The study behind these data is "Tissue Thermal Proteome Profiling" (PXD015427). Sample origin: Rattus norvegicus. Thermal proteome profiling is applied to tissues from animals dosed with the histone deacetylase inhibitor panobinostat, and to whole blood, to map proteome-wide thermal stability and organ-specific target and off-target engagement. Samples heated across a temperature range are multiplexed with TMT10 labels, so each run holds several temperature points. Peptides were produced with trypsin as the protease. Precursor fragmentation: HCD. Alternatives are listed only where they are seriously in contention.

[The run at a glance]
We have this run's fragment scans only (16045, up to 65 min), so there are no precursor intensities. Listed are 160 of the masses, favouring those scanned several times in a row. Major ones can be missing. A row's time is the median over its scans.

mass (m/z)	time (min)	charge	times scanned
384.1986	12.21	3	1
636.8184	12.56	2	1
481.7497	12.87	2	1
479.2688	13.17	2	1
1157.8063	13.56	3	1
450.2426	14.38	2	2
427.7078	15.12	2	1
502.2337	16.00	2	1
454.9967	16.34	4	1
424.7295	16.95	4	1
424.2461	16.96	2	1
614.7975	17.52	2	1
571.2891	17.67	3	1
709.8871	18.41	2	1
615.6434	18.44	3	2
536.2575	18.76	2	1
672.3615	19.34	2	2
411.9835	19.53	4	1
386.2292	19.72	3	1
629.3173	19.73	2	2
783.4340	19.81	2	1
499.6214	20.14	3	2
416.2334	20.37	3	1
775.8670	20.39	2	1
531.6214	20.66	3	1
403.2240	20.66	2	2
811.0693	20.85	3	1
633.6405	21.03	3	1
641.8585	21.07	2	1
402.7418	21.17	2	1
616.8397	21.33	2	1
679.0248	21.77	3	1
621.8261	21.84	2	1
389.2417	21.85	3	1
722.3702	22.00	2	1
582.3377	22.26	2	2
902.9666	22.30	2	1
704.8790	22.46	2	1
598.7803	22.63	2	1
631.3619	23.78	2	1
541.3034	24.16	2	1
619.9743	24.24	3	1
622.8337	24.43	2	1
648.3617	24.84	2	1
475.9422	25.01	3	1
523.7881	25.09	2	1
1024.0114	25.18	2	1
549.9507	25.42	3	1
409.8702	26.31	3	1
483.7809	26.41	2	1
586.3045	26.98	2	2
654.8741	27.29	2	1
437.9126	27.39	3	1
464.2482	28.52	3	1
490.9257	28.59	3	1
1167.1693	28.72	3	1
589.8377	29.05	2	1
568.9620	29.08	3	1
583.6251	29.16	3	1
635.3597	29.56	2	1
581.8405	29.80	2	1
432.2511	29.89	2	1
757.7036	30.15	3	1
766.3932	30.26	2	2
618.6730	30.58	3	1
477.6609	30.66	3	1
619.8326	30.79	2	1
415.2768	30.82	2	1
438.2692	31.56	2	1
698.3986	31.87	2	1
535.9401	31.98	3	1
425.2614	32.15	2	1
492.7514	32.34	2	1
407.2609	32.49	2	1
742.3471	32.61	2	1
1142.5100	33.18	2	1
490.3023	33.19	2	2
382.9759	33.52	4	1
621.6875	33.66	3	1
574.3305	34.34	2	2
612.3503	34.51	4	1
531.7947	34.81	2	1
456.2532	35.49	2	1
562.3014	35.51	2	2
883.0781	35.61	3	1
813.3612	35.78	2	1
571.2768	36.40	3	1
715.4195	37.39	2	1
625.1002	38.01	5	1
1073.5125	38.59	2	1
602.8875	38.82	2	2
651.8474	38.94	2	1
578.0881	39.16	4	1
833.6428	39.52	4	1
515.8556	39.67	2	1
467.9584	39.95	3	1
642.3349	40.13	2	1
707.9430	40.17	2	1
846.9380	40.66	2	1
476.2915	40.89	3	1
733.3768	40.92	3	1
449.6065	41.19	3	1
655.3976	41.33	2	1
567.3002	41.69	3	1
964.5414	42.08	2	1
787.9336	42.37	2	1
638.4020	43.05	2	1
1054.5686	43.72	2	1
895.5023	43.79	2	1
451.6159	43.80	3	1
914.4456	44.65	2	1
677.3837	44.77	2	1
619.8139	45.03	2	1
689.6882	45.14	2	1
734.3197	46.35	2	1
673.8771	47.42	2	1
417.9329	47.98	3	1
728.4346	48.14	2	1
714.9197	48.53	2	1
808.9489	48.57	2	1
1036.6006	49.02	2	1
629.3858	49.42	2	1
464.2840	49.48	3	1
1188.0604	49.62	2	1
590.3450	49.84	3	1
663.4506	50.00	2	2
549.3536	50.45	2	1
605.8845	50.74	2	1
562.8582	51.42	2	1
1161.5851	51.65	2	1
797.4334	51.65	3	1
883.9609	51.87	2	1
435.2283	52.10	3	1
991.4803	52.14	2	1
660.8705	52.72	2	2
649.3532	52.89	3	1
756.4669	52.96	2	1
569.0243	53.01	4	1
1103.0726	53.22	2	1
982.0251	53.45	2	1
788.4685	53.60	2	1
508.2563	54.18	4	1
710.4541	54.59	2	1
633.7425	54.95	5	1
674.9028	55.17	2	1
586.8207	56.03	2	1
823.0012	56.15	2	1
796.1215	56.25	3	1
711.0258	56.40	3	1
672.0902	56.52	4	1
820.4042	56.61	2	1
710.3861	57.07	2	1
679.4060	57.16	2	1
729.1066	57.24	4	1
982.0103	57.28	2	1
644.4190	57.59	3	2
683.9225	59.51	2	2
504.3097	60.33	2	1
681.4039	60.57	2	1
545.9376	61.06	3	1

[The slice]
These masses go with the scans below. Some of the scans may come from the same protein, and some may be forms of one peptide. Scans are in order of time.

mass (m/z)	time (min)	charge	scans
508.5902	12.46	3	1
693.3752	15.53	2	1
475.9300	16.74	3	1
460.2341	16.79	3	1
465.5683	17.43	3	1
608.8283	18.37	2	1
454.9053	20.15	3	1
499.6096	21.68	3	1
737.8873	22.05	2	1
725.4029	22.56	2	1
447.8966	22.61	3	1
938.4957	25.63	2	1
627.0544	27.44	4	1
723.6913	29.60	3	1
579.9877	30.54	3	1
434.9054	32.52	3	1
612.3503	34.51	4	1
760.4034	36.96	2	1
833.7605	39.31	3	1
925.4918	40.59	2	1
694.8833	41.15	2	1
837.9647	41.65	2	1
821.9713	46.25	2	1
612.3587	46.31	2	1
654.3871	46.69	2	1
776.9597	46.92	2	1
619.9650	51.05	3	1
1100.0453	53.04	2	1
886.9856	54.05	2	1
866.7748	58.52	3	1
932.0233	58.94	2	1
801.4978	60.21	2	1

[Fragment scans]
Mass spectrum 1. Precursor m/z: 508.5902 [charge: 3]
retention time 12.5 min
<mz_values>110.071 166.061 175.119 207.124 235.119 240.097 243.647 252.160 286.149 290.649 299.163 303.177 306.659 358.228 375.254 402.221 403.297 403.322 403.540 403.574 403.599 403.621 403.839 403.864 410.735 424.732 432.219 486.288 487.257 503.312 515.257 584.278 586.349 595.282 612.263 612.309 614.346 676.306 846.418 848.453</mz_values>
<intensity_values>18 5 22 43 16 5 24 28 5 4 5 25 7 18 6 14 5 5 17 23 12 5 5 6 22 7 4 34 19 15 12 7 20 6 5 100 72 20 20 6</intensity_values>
Peaks accounted for:
110.071 immonium H
175.119 y1
286.149 y2-NH3
303.177 y2
358.228 b1
424.732 b5^2
432.219 y3
486.288 b2
487.257 precursor-CH4SO^3
515.257 y4-CH4SO
586.349 a3
612.309 y5-CH4SO
614.346 b3
676.306 y5
846.418 y7-CH4SO
848.453 b5
Sequences that fit:
  (tmt)-QQQPHPM(ox)EQR	99%

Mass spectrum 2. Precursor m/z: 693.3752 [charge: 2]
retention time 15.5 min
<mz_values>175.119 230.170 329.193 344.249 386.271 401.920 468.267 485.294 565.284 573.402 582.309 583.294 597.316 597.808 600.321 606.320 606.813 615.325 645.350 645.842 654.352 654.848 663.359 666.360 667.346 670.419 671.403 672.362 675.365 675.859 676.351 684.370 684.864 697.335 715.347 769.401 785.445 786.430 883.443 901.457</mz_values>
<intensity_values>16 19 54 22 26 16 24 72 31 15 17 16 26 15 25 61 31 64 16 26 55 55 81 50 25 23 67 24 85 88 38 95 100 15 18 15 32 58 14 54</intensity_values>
Peaks accounted for:
175.119 y1
230.170 cleaved tag
329.193 y3
386.271 b1
468.267 y4-NH3
485.294 y4
582.309 y5-H2O
583.294 y5-NH3
597.316 b9-H2O^2
597.808 b9-NH3^2
600.321 y5
606.320 b9^2
671.403 b4
684.370 precursor-H2O^2
684.864 precursor-NH3^2
697.335 y6-H2O
715.347 y6
769.401 b5-NH3
786.430 b5
883.443 b6-H2O
901.457 b6
Sequences that fit:
  (tmt)-RGLDDDRGPR	99%

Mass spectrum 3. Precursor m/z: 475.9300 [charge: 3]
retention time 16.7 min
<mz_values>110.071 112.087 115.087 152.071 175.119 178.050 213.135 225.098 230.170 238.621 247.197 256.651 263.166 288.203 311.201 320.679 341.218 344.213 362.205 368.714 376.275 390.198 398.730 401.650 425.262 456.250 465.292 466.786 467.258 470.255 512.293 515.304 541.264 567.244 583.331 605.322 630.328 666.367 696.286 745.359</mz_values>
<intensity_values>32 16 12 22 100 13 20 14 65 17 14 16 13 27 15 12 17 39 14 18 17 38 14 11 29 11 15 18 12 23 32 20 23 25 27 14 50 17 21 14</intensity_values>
Peaks accounted for:
112.087 immonium R-NH3
175.119 y1
230.170 cleaved tag
263.166 y4^2
341.218 y5^2
398.730 y6^2
456.250 y7^2
470.255 precursor-NH3^3
515.304 b3
630.328 b4
745.359 b5
Sequences that fit:
  (tmt)-GLDDDRPPRR	99%

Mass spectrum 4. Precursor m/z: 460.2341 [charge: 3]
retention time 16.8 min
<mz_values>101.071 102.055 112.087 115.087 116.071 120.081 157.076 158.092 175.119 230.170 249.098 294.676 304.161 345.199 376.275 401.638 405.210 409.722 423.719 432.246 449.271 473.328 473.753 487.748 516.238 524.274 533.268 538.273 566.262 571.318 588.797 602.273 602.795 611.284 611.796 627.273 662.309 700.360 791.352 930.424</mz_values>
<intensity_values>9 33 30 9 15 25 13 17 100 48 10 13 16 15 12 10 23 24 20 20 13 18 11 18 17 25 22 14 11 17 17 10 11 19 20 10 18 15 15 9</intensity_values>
Peaks accounted for:
101.071 immonium Q
102.055 immonium E
112.087 immonium R-NH3
158.092 y1-NH3
175.119 y1
230.170 cleaved tag
294.676 b2^2
304.161 y2
405.210 y3
423.719 b4^2
432.246 b1
487.748 b5^2
516.238 y4-NH3
533.268 y4
538.273 b6^2
571.318 b2-NH3
602.795 b7^2
662.309 y5
700.360 b3-NH3
791.352 y6
930.424 y7-NH3
Sequences that fit:
  (tmt)-W(ox)REEQTER	90%

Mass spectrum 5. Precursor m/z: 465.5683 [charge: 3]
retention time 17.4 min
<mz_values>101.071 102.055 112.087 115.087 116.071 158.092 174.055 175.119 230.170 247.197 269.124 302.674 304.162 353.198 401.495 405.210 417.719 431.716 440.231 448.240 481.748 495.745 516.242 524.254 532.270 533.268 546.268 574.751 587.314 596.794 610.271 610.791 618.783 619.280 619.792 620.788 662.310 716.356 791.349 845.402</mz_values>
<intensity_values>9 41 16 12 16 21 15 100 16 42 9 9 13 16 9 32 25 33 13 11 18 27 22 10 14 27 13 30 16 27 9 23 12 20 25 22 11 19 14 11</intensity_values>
Against scan 4, the neutral mass is about 16.00 Da heavier. Shared peaks include that scan's y1, y2, y3, y4, y5 and y6. Shifted by that mass, divided by the ion's charge: scan 4's b1 to 448.240, b2^2 to 302.674, b4^2 to 431.716, b5^2 to 495.745, b6^2 to 546.268.
Peaks accounted for:
101.071 immonium Q
102.055 immonium E
112.087 immonium R-NH3
158.092 y1-NH3
175.119 y1
230.170 cleaved tag
302.674 b2^2
304.162 y2
405.210 y3
431.716 b4^2
448.240 b1
495.745 b5^2
516.242 y4-NH3
533.268 y4
546.268 b6^2
587.314 b2-NH3
610.791 b7^2
662.310 y5
716.356 b3-NH3
791.349 y6
845.402 b4-NH3
Sequences that fit:
  (tmt)-W(diox)REEQTER	90%

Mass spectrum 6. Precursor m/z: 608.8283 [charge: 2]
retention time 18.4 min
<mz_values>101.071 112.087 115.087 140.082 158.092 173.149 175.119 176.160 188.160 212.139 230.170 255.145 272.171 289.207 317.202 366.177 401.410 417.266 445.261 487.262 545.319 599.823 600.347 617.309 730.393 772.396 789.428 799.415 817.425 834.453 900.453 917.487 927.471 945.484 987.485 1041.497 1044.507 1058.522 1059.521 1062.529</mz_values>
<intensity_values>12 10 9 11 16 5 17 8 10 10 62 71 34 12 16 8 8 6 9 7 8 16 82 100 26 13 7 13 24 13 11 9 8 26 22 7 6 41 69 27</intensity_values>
Peaks accounted for:
101.071 immonium Q
112.087 immonium R-NH3
158.092 y1-NH3
175.119 y1
230.170 cleaved tag
255.145 y2-NH3
272.171 y2
289.207 a1
317.202 b1
417.266 a2
445.261 b2
487.262 y4
599.823 precursor-H2O^2
600.347 y5
617.309 b4
730.393 b5
772.396 y7
789.428 a6
799.415 b6-H2O
817.425 b6
900.453 y8
917.487 a7
927.471 b7-H2O
945.484 b7
Sequences that fit:
  (tmt)-SQGDLSQPR	99%

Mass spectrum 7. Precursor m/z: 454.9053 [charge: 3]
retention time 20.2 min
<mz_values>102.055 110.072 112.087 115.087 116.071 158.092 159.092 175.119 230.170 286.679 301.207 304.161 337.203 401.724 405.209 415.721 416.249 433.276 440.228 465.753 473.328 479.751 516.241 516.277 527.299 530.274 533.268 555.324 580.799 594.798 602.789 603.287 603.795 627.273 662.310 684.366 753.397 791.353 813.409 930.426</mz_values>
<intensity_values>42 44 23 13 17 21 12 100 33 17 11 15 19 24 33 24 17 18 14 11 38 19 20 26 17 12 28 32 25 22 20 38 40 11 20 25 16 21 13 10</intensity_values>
Against scan 4, this peptide measures about 15.99 Da lighter. Shared peaks include scan 4's y1, y2, y3, y4, y5 and y6. Shifted by that mass, divided by the ion's charge: scan 4's b1 to 416.249, b2^2 to 286.679, b4^2 to 415.721, b5^2 to 479.751, b6^2 to 530.274.
Peaks accounted for:
102.055 immonium E
112.087 immonium R-NH3
158.092 y1-NH3
159.092 immonium W
175.119 y1
230.170 cleaved tag
286.679 b2^2
304.161 y2
405.209 y3
415.721 b4^2
416.249 b1
479.751 b5^2
516.241 y4-NH3
530.274 b6^2
533.268 y4
555.324 b2-NH3
594.798 b7^2
662.310 y5
684.366 b3-NH3
791.353 y6
813.409 b4-NH3
930.426 y7-NH3
Sequences that fit:
  (tmt)-WREEQTER	99%

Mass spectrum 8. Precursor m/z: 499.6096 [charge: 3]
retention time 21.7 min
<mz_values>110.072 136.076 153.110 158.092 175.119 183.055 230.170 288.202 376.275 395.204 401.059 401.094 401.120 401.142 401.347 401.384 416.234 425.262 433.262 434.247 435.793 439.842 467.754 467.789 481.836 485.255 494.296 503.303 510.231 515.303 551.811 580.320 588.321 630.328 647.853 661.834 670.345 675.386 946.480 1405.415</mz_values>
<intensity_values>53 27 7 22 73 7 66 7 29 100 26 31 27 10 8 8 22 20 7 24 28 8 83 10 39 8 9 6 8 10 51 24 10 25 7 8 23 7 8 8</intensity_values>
Peaks accounted for:
136.076 immonium Y
158.092 y1-NH3
175.119 y1
230.170 cleaved tag
395.204 y3
434.247 y5^2
494.296 b5^2
510.231 y4
515.303 b3
551.811 b6^2
580.320 b7^2
588.321 DK(tmt)D internal
630.328 b4
Sequences that fit:
  (tmt)-GVEDK(tmt)DGYR	98%

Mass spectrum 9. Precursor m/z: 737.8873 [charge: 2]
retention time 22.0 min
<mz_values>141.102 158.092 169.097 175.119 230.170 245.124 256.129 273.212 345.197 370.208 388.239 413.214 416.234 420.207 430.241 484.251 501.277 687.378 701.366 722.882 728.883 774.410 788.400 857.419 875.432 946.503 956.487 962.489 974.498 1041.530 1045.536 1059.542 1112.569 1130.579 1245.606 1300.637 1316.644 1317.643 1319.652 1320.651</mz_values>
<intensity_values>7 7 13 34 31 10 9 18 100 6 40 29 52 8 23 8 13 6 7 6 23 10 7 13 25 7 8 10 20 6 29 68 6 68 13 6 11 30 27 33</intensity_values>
Peaks accounted for:
141.102 AP-CO internal
158.092 y1-NH3
169.097 AP internal
175.119 y1
230.170 cleaved tag
245.124 y2-NH3
256.129 APS internal
345.197 b1
388.239 a2
413.214 y4-NH3
416.234 b2
430.241 y4
484.251 y5-NH3
501.277 y5
687.378 y7
701.366 b5
728.883 precursor-H2O^2
774.410 y8
788.400 b6
857.419 b7-H2O
875.432 b7
946.503 a8
956.487 b8-H2O
962.489 y10
974.498 b8
1041.530 y11-H2O
1045.536 b9
1059.542 y11
1112.569 y12-H2O
1130.579 y12
Sequences that fit:
  (tmt)-DAPSTSSVAPASR	99%

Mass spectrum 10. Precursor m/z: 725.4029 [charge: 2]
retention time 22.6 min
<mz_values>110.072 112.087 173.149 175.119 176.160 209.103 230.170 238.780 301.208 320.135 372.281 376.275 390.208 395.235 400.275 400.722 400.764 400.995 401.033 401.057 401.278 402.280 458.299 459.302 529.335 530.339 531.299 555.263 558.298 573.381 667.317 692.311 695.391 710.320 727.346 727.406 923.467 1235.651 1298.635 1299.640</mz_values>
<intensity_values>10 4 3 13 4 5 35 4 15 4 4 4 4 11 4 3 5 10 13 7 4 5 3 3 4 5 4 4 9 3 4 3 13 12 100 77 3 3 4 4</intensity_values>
Peaks accounted for: none made
Sequences that fit: no peptide assigned

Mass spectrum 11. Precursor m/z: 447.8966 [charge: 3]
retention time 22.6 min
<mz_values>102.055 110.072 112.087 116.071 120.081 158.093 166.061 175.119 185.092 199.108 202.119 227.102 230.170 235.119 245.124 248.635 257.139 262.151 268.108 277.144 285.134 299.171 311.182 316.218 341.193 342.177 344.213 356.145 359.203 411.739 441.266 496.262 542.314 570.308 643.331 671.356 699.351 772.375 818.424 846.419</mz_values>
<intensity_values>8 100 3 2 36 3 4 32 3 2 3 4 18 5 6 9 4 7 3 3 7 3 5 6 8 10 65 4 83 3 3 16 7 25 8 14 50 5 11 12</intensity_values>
Peaks accounted for:
102.055 immonium E
110.072 immonium H
112.087 immonium R-NH3
120.081 immonium F
158.093 y1-NH3
175.119 y1
185.092 PS internal
199.108 PE-CO internal
227.102 PE internal
230.170 cleaved tag
235.119 HP internal
245.124 y2-NH3
248.635 y4^2
257.139 FH-CO internal
262.151 y2
285.134 FH internal
316.218 a1
341.193 y3-H2O
342.177 y3-NH3
344.213 b1
356.145 PEE internal
359.203 y3
441.266 b2
496.262 y4
542.314 a3
570.308 b3
643.331 y5
671.356 a4
699.351 b4
772.375 y6
818.424 a5
846.419 b5
Sequences that fit:
  (tmt)-NPEEFHPSR	99%

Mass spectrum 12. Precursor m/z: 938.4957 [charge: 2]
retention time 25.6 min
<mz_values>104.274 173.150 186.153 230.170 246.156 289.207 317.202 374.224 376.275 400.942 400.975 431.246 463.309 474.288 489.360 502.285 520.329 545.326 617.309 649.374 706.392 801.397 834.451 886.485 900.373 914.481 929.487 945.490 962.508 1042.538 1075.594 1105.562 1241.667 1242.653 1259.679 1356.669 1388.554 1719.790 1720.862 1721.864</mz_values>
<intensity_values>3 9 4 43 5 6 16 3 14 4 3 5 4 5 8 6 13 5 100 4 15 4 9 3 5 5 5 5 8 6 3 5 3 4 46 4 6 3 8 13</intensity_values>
Peaks accounted for:
230.170 cleaved tag
289.207 a1
317.202 b1
374.224 b2
376.275 y1
431.246 b3
463.309 y2
474.288 a4
502.285 b4
520.329 y3
617.309 b5
649.374 y4
706.392 y5
801.397 b7
834.451 y6
886.485 a8
914.481 b8
929.487 precursor-H2O^2
945.490 y7-NH3
962.508 y7
1042.538 b9
1075.594 y8
1241.667 y10-H2O
1242.653 y10-NH3
1259.679 y10
1356.669 b12
Sequences that fit:
  (tmt)-SGGADPSLQQGEGSK(tmt)	99%

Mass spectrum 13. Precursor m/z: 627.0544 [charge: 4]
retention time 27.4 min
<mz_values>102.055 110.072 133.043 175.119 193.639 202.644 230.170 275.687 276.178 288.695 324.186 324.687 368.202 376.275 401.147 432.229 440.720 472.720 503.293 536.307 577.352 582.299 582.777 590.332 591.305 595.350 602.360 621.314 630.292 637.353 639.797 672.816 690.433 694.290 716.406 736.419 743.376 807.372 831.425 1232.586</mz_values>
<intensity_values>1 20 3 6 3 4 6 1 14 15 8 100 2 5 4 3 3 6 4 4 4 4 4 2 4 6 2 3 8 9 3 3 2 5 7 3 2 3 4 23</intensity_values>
Peaks accounted for:
102.055 immonium E
110.072 immonium H
133.043 immonium C(cam)
230.170 cleaved tag
376.275 y1
432.229 b2
472.720 b6^2
536.307 y2
630.292 b4-CH4SO
637.353 y3
672.816 b10^2
694.290 b4
736.419 y4
743.376 b5-CH4SO
807.372 b5
Sequences that fit:
  (tmt)-SDM(ox)DIHVATEHC(cam)QVTC(cam)K(tmt)	99%

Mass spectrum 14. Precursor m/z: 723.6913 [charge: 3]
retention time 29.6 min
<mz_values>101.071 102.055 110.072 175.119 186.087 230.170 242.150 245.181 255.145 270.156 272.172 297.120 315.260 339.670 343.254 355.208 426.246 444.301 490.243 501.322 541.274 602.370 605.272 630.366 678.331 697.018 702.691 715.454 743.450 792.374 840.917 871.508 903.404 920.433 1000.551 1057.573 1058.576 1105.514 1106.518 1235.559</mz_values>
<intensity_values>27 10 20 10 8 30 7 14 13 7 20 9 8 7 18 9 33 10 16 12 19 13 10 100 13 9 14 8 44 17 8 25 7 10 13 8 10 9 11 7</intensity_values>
Peaks accounted for:
101.071 immonium Q
102.055 immonium E
110.072 immonium H
175.119 y1
186.087 GQ internal
230.170 cleaved tag
242.150 LQ internal
255.145 y2-NH3
272.172 y2
315.260 a1
343.254 b1
355.208 y3-CH4SO
426.246 y4-CH4SO
444.301 b2
490.243 y4
501.322 b3
541.274 y5-CH4SO
602.370 a4
605.272 y5
630.366 b4
678.331 y6-CH4SO
715.454 a5
743.450 b5
792.374 y7-CH4SO
871.508 b6
920.433 y8-CH4SO
1000.551 b7
1057.573 b8
1058.576 b8 M+1
1105.514 y10-CH4SO
1106.518 y10-CH4SO M+1
Sequences that fit:
  (tmt)-LTGELQEGQQNHDAM(ox)PR	99%

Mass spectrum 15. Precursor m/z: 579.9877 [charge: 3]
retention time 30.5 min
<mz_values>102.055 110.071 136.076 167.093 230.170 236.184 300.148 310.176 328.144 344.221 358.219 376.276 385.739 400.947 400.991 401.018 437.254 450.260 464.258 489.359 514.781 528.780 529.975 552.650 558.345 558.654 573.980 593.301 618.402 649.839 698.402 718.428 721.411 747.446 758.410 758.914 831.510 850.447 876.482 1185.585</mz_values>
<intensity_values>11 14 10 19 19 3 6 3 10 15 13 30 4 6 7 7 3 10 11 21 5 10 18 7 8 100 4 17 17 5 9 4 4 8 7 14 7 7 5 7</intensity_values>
Peaks accounted for:
102.055 immonium E
230.170 cleaved tag
358.219 b4^2
376.276 y1
489.359 y2
558.654 precursor-CH4SO^3
573.980 precursor-H2O^3
618.402 y3
698.402 b4-NH3
747.446 y4
876.482 y5
Sequences that fit:
  (tmt)-RISEM(ox)EEELK(tmt)	99%

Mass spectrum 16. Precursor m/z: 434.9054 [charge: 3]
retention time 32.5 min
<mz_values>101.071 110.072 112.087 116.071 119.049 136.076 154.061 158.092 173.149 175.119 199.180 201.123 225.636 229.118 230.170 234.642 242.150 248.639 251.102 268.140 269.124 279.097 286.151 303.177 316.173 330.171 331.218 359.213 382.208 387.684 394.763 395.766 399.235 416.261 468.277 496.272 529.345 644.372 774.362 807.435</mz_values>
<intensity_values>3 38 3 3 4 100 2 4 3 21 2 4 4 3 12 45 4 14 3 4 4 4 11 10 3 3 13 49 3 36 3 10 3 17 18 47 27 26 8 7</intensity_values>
Peaks accounted for:
101.071 immonium Q
110.072 immonium H
112.087 immonium R-NH3
136.076 immonium Y
158.092 y1-NH3
175.119 y1
201.123 DL-CO internal
229.118 DL internal
230.170 cleaved tag
242.150 LQ internal
248.639 b2^2
251.102 YD-CO internal
279.097 YD internal
286.151 y2-NH3
303.177 y2
330.171 b3^2
331.218 a1
359.213 b1
387.684 b4^2
399.235 y3-NH3
416.261 y3
468.277 a2
496.272 b2
529.345 y4
644.372 y5
774.362 b4
807.435 y6
Sequences that fit:
  (tmt)-EHYDLLQR	99%

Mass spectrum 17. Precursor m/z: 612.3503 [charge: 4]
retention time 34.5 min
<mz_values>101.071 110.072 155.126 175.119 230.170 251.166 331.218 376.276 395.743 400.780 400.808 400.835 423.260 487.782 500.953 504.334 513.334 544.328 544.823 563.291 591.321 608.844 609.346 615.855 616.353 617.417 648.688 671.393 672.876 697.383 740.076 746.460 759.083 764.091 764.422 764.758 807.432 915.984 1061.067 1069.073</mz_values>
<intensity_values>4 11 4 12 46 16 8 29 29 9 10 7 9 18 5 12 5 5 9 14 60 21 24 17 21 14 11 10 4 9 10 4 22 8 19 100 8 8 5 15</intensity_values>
Peaks accounted for:
101.071 immonium Q
230.170 cleaved tag
331.218 a1
376.276 y1
423.260 b3^2
487.782 b4^2
500.953 b8^3
504.334 y2
544.328 b5^2
608.844 b6^2
609.346 b6^2 M+1
615.855 y8^2
616.353 K(tmt)EE internal
617.417 y3
672.876 b7^2
746.460 y4
Sequences that fit:
  (tmt)-EK(tmt)EELEQREAELQK(tmt)	99%

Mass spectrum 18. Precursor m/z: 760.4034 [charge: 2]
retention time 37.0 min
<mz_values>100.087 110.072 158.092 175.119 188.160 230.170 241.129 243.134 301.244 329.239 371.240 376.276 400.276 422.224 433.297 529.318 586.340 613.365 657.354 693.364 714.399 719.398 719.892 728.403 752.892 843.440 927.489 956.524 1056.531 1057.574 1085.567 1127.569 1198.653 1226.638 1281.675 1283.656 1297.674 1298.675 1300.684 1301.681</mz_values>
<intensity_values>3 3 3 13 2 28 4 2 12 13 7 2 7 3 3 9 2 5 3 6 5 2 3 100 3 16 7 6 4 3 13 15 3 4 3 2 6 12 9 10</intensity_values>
Peaks accounted for:
158.092 y1-NH3
175.119 y1
230.170 cleaved tag
301.244 a1
329.239 b1
371.240 y3-CH4SO
400.276 b2
529.318 b3
586.340 b4
613.365 y5-CH4SO
714.399 b5
728.403 precursor-CH4SO^2
843.440 b6
927.489 y8-CH4SO
956.524 b7
1056.531 y9-CH4SO
1057.574 a8
1085.567 b8
1127.569 y10-CH4SO
1198.653 b9
Sequences that fit:
  (tmt)-VAEGQELELM(ox)R	99%

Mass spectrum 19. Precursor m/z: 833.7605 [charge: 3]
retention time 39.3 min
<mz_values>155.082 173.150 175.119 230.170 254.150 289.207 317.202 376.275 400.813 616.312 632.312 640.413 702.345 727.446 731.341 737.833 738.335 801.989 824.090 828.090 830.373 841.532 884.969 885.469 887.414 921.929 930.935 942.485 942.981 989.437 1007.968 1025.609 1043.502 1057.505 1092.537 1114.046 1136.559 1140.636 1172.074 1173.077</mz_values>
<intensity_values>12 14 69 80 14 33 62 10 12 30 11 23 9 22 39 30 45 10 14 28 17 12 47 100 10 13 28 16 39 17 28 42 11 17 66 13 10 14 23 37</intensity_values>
Peaks accounted for:
155.082 PG internal
175.119 y1
230.170 cleaved tag
254.150 PGV internal
289.207 a1
317.202 b1
616.312 b4
640.413 y6
727.446 y7
731.341 b5
737.833 b13^2
738.335 b13^2 M+1
828.090 precursor-NH3^3
830.373 b15^2
884.969 y18^2
885.469 y18^2 M+1
942.485 y19^2
989.437 b9
1025.609 y10
1043.502 y21^2
1140.636 y11
Sequences that fit:
  (tmt)-SPSDDGSGGVRDDGQLSPGVLVR	99%

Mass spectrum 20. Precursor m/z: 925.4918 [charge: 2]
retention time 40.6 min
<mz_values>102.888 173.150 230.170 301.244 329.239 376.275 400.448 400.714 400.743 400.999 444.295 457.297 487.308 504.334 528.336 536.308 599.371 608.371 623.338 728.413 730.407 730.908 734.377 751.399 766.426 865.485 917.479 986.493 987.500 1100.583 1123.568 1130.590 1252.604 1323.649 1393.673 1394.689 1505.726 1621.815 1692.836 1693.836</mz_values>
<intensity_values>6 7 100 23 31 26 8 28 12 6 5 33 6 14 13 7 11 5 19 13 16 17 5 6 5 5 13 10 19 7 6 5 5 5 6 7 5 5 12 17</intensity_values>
Peaks accounted for:
230.170 cleaved tag
301.244 a1
329.239 b1
376.275 y1
457.297 b2
528.336 b3
536.308 y2
599.371 b4
623.338 y3
728.413 b5
734.377 y4-NH3
751.399 y4
986.493 b7
1393.673 y10
Sequences that fit:
  (tmt)-VQAAEEELQSC(cam)K(tmt)	99%

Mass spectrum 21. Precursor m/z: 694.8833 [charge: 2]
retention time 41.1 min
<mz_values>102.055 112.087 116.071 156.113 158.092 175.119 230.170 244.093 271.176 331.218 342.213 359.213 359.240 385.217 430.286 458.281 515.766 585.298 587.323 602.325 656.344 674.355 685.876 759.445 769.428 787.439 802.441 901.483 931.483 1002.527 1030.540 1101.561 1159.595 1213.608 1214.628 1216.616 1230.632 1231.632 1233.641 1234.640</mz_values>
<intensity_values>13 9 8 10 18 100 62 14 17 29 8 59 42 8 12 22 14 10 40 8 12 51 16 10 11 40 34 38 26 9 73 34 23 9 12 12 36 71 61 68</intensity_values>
Peaks accounted for:
102.055 immonium E
112.087 immonium R-NH3
158.092 y1-NH3
175.119 y1
230.170 cleaved tag
244.093 NE internal
271.176 y2-NH3
331.218 a1
342.213 y3-NH3
359.213 b1
359.240 y3
430.286 a2
458.281 b2
585.298 y5-NH3
587.323 b3
602.325 y5
656.344 b4-H2O
674.355 b4
685.876 precursor-H2O^2
759.445 a5
769.428 b5-H2O
787.439 b5
802.441 y7
901.483 b6
931.483 y8
1101.561 b8
Sequences that fit:
  (tmt)-EVESLNEALR	99%

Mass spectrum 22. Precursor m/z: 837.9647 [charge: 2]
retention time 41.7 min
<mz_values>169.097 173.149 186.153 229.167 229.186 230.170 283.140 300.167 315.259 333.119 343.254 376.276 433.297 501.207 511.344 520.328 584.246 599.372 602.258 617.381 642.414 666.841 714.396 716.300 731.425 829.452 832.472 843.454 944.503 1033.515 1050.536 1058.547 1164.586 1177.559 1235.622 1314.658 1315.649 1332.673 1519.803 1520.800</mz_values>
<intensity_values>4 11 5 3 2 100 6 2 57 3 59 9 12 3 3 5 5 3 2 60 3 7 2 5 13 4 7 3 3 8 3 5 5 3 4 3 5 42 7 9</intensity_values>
Peaks accounted for:
169.097 PA internal
230.170 cleaved tag
283.140 PAN internal
315.259 a1
333.119 NW(diox) internal
343.254 b1
376.276 y1
433.297 y2
501.207 PANW(diox) internal
511.344 b3
520.328 y3
599.372 y4-H2O
602.258 PANW(diox)T internal
617.381 y4
666.841 y10^2
714.396 y5-NH3
716.300 PANW(diox)TN internal
731.425 y5
829.452 precursor-NH3^2
832.472 y6
843.454 b5
944.503 b6
1033.515 y7-NH3
1050.536 y7
1058.547 b7
1164.586 y8
1235.622 y9
1314.658 y10-H2O
1315.649 y10-NH3
1332.673 y10
Sequences that fit:
  (tmt)-IPANW(diox)TNPSGK(tmt)	90%

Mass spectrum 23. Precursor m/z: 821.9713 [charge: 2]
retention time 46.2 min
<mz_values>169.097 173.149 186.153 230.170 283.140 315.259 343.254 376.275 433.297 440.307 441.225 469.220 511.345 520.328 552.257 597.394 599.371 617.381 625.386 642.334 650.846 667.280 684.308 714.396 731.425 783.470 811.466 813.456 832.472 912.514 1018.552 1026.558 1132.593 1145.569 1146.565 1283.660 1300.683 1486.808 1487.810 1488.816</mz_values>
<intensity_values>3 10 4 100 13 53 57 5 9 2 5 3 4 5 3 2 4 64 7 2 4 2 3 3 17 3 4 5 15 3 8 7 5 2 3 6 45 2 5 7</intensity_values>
Compared with scan 22, this peptide measures about 31.99 Da lighter. Recurring here: scan 22's b1, b3, y1, y2, y3, y4, y5 and y6. Moved by the same mass: that scan's b5 to 811.466, b6 to 912.514, b7 to 1026.558, y7 to 1018.552, y8 to 1132.593.
Peaks accounted for:
169.097 PA internal
230.170 cleaved tag
283.140 PAN internal
315.259 a1
343.254 b1
376.275 y1
433.297 y2
440.307 b2
469.220 PANW internal
511.345 b3
520.328 y3
597.394 a4
599.371 y4-H2O
617.381 y4
625.386 b4
642.334 y10-NH3^2
650.846 y10^2
684.308 PANWTN internal
714.396 y5-NH3
731.425 y5
783.470 a5
811.466 b5
813.456 precursor-NH3^2
832.472 y6
912.514 b6
1018.552 y7
1026.558 b7
1132.593 y8
1283.660 y10-NH3
1300.683 y10
Sequences that fit:
  (tmt)-IPANWTNPSGK(tmt)	99%

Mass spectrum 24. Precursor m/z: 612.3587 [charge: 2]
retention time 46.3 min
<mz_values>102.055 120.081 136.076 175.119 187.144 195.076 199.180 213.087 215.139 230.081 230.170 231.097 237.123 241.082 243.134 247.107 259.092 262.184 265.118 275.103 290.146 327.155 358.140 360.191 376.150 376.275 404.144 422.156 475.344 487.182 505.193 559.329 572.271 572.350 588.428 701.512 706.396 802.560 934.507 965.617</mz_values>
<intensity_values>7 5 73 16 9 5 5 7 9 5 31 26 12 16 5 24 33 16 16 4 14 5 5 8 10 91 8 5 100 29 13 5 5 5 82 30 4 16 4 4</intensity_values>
Peaks accounted for:
102.055 a1
136.076 immonium Y
187.144 TL-CO internal
215.139 TL internal
230.170 cleaved tag
231.097 a2
237.123 YT-CO internal
241.082 b2-H2O
247.107 YT-H2O internal
259.092 b2
265.118 YT internal
376.275 y1
404.144 b3-H2O
422.156 b3
475.344 y2
505.193 b4-H2O
588.428 y3
701.512 y4
802.560 y5
965.617 y6
Sequences that fit:
  EEYTLLVK(tmt)	99%

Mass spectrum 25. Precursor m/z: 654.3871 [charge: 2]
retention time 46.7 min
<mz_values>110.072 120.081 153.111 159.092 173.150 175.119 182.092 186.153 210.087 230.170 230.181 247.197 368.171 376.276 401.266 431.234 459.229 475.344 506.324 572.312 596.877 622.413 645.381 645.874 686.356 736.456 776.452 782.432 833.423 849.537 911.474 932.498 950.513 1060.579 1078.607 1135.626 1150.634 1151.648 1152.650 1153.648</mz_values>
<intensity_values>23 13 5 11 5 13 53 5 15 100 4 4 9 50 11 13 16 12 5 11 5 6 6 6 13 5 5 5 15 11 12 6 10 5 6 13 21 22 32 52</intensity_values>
Peaks accounted for: none made
Sequences that fit: no peptide assigned

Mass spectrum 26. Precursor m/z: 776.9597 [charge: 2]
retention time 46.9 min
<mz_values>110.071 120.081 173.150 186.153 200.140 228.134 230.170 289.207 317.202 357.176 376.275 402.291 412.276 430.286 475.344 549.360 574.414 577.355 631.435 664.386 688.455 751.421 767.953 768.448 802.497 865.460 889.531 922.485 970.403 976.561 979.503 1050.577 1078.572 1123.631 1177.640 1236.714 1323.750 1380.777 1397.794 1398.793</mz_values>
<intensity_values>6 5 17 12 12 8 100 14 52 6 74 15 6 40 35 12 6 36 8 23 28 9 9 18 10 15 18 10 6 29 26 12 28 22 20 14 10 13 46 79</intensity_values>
Peaks accounted for:
120.081 immonium F
230.170 cleaved tag
289.207 a1
317.202 b1
376.275 y1
402.291 a2
412.276 b2-H2O
430.286 b2
475.344 y2
549.360 a3
574.414 y3
577.355 b3
631.435 y4
664.386 b4
688.455 y5
751.421 b5
767.953 precursor-H2O^2
768.448 precursor-NH3^2
802.497 y6
865.460 b6
889.531 y7
922.485 b7
976.561 y8
979.503 b8
1050.577 a9
1078.572 b9
1123.631 y9
1177.640 b10
1236.714 y10
Sequences that fit:
  (tmt)-SLFSSNGGVVK(tmt)	99%

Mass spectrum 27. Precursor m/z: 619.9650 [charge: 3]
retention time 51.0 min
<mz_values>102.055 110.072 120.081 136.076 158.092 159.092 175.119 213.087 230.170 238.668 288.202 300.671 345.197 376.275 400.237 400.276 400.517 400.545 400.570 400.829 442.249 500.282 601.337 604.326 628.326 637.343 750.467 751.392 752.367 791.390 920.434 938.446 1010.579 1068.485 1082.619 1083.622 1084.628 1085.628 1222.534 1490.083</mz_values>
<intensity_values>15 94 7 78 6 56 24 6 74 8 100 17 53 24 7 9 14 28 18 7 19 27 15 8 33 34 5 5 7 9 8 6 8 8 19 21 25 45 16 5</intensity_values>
Peaks accounted for:
102.055 immonium E
110.072 immonium H
136.076 immonium Y
158.092 y1-NH3
159.092 immonium W
175.119 y1
213.087 PD internal
230.170 cleaved tag
288.202 y2
345.197 b1
442.249 b2
500.282 y4
628.326 b3
637.343 y5
752.367 y6
791.390 b4
920.434 b5
938.446 y7
Sequences that fit:
  (tmt)-DPWYEWDHPDLR	99%

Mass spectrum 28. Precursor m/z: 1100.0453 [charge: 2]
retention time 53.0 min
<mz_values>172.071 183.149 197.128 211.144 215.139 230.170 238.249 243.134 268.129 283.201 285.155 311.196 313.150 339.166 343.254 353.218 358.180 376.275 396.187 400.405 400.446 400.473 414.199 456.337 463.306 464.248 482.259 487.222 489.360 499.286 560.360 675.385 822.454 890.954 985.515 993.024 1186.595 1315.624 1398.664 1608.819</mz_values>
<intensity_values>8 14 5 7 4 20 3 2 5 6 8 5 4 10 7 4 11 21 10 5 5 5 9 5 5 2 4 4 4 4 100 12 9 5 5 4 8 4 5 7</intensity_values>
Peaks accounted for:
172.071 NG internal
183.149 LP-CO internal
211.144 LP internal
215.139 a2
230.170 cleaved tag
243.134 b2
285.155 LNG internal
339.166 b3-H2O
358.180 PIM(ox) internal
376.275 y1
396.187 b4-H2O
414.199 b4
463.306 y2
487.222 PIM(ox)E internal
560.360 y3
675.385 y4
822.454 y5
985.515 y6
1186.595 y8
1315.624 y9
1398.664 y10-CH4SO
Sequences that fit:
  ELNGLPIM(ox)ESNYFDPSK(tmt)	90%
  ELNGLP(ox)IMESNYFDPSK(tmt)	5%

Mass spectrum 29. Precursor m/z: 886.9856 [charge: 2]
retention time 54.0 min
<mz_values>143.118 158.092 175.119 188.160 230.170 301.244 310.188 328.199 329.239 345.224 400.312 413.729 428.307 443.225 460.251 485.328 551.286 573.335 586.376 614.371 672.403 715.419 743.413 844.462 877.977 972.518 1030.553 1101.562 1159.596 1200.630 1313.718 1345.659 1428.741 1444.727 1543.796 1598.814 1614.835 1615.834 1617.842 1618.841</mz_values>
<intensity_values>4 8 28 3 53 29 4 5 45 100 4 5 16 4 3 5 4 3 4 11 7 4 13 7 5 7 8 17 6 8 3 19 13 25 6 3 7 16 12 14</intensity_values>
Peaks accounted for:
158.092 y1-NH3
175.119 y1
230.170 cleaved tag
301.244 a1
328.199 y3-NH3
329.239 b1
345.224 y3
400.312 a2
428.307 b2
443.225 y4-NH3
460.251 y4
485.328 b3
573.335 y5
586.376 a4
614.371 b4
672.403 y6
715.419 a5
743.413 b5
844.462 b6
877.977 precursor-H2O^2
972.518 b7
1030.553 y9
1101.562 b8
1159.596 y10
1200.630 b9
1313.718 b10
1345.659 y12
1428.741 b11
1444.727 y13
Sequences that fit:
  (tmt)-VVGEETQEVLDGLR	99%

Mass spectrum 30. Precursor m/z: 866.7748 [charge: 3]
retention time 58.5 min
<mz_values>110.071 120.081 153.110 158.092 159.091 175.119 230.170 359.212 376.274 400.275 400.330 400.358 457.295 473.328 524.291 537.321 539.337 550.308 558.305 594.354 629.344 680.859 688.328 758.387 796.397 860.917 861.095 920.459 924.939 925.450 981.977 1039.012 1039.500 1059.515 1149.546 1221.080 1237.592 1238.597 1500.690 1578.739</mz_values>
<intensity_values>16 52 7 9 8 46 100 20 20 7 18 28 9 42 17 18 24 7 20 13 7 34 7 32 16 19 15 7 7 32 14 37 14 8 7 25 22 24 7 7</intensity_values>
Peaks accounted for:
120.081 immonium F
158.092 y1-NH3
175.119 y1
230.170 cleaved tag
558.305 b3
629.344 b4
680.859 b10^2
758.387 b5
920.459 y15^2
924.939 b14^2
1237.592 y10
1238.597 y10 M+1
Sequences that fit:
  (tmt)-AQEAELARFDTEEELNFLSR selected as M+1	90%

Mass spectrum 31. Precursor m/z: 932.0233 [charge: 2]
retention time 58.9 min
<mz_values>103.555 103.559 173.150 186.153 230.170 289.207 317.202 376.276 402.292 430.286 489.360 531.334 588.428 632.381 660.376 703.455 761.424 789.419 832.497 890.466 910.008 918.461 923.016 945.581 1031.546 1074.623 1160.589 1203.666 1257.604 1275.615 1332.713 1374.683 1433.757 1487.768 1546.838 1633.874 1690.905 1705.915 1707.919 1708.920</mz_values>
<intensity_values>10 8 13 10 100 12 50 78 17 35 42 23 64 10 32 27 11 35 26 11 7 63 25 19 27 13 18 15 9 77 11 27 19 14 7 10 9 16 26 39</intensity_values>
Peaks accounted for:
230.170 cleaved tag
289.207 a1
317.202 b1
376.276 y1
402.292 a2
430.286 b2
489.360 y2
531.334 b3
588.428 y3
632.381 a4
660.376 b4
703.455 y4
761.424 a5
789.419 b5
832.497 y5
890.466 a6
918.461 b6
923.016 precursor-H2O^2
945.581 y6
1031.546 b7
1074.623 y7
1160.589 b8
1203.666 y8
1257.604 b9-H2O
1275.615 b9
1332.713 y9
1374.683 b10
1433.757 y10
1487.768 b11
1546.838 y11
Sequences that fit:
  (tmt)-SLTEEEIEDVLK(tmt)	99%

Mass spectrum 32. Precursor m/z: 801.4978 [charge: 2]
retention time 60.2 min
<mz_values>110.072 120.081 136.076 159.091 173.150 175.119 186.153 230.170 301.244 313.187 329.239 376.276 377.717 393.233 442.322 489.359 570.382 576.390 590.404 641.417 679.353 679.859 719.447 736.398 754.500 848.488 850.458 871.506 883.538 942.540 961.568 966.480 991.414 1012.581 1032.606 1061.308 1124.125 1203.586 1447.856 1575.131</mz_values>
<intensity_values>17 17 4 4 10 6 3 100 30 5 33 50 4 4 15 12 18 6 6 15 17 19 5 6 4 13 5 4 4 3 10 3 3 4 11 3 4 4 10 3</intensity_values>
Peaks accounted for:
230.170 cleaved tag
301.244 a1
313.187 LQA internal
329.239 b1
376.276 y1
442.322 b2
489.359 y2
570.382 b3
590.404 y3
641.417 b4
719.447 y4
754.500 b5
848.488 y5
883.538 b6
961.568 y6
1012.581 b7
1032.606 y7
Sequences that fit:
  (tmt)-VLQAIEETLK(tmt)	99%

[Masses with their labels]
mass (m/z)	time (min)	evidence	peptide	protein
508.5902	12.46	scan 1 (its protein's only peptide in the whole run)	(tmt)-QQQPHPM(ox)EQR	Mtm1 (or a close relative) (rests on one peptide)
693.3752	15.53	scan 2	(tmt)-RGLDDDRGPR	Eif3a
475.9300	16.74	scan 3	(tmt)-GLDDDRPPRR	Eif3a
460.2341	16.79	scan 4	(tmt)-W(ox)REEQTER	Clta
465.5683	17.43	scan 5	(tmt)-W(diox)REEQTER	Clta
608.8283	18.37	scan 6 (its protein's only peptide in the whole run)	(tmt)-SQGDLSQPR	Phf23 (rests on one peptide)
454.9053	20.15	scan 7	(tmt)-WREEQTER	Clta
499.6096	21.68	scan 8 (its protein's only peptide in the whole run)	(tmt)-GVEDK(tmt)DGYR	C4 (rests on one peptide)
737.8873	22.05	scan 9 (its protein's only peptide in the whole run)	(tmt)-DAPSTSSVAPASR	Slc29a3 (rests on one peptide)
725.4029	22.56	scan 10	unlabelled	-
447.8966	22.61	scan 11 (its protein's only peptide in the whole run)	(tmt)-NPEEFHPSR	Cyp2s1 (rests on one peptide)
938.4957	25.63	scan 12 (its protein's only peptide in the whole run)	(tmt)-SGGADPSLQQGEGSK(tmt)	Srp19 (rests on one peptide)
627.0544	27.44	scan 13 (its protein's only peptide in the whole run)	(tmt)-SDM(ox)DIHVATEHC(cam)QVTC(cam)K(tmt)	Trafd1 (rests on one peptide)
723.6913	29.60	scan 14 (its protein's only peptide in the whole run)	(tmt)-LTGELQEGQQNHDAM(ox)PR	Golim4 (rests on one peptide)
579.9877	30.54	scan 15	(tmt)-RISEM(ox)EEELK(tmt)	Ppp1r12a
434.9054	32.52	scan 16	(tmt)-EHYDLLQR	Map4k1
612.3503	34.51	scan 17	(tmt)-EK(tmt)EELEQREAELQK(tmt)	Eif3a
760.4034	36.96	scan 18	(tmt)-VAEGQELELM(ox)R	Apobr
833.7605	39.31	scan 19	(tmt)-SPSDDGSGGVRDDGQLSPGVLVR	Map4k1
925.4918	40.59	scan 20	(tmt)-VQAAEEELQSC(cam)K(tmt)	Golga4
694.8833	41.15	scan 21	(tmt)-EVESLNEALR	Golga4
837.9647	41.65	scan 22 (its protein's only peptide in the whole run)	(tmt)-IPANW(diox)TNPSGK(tmt)	Tpp2 (rests on one peptide)
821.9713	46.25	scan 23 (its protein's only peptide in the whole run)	(tmt)-IPANWTNPSGK(tmt)	Tpp2 (rests on one peptide)
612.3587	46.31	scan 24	EEYTLLVK(tmt)	Map4k1
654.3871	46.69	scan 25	unlabelled	-
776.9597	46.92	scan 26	(tmt)-SLFSSNGGVVK(tmt)	Ptbp1
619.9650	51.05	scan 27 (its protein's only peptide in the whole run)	(tmt)-DPWYEWDHPDLR	Ndufb8 (rests on one peptide)
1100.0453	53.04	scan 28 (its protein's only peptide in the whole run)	ELNGLPIM(ox)ESNYFDPSK(tmt) (site uncertain)	Ndufb11 (rests on one peptide)
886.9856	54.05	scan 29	(tmt)-VVGEETQEVLDGLR	Apobr
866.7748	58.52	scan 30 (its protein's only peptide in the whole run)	(tmt)-AQEAELARFDTEEELNFLSR selected as M+1	Clec2d11 (rests on one peptide)
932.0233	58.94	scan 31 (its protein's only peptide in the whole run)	(tmt)-SLTEEEIEDVLK(tmt)	Nat2 (or a close relative) (rests on one peptide)
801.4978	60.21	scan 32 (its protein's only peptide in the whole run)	(tmt)-VLQAIEETLK(tmt)	Alas2 (rests on one peptide)

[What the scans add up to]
- Scans 2, 3 and 17: 3 peptides of Eukaryotic translation initiation factor 3 subunit A (Eif3a, Q1JU68). These scans cover residues 590-603, 960-969 and 1021-1030 of its 1354 residues.
- Scans 16, 19 and 24: 3 peptides of Mitogen-activated protein kinase kinase kinase kinase (Map4k1, D3Z8I4). These scans cover residues 15-22, 403-425 and 488-495 of its 833 residues.
- Scans 18 and 29: 2 peptides of Apolipoprotein B receptor (Apobr, A0A0G2K7M4). These scans cover residues 101-114 and 498-508 of its 1016 residues.
- Scans 20 and 21: 2 peptides of Golgin subfamily A member 4 (Golga4, Q5U4E6). These scans cover residues 1219-1230 and 1574-1583 of its 2259 residues.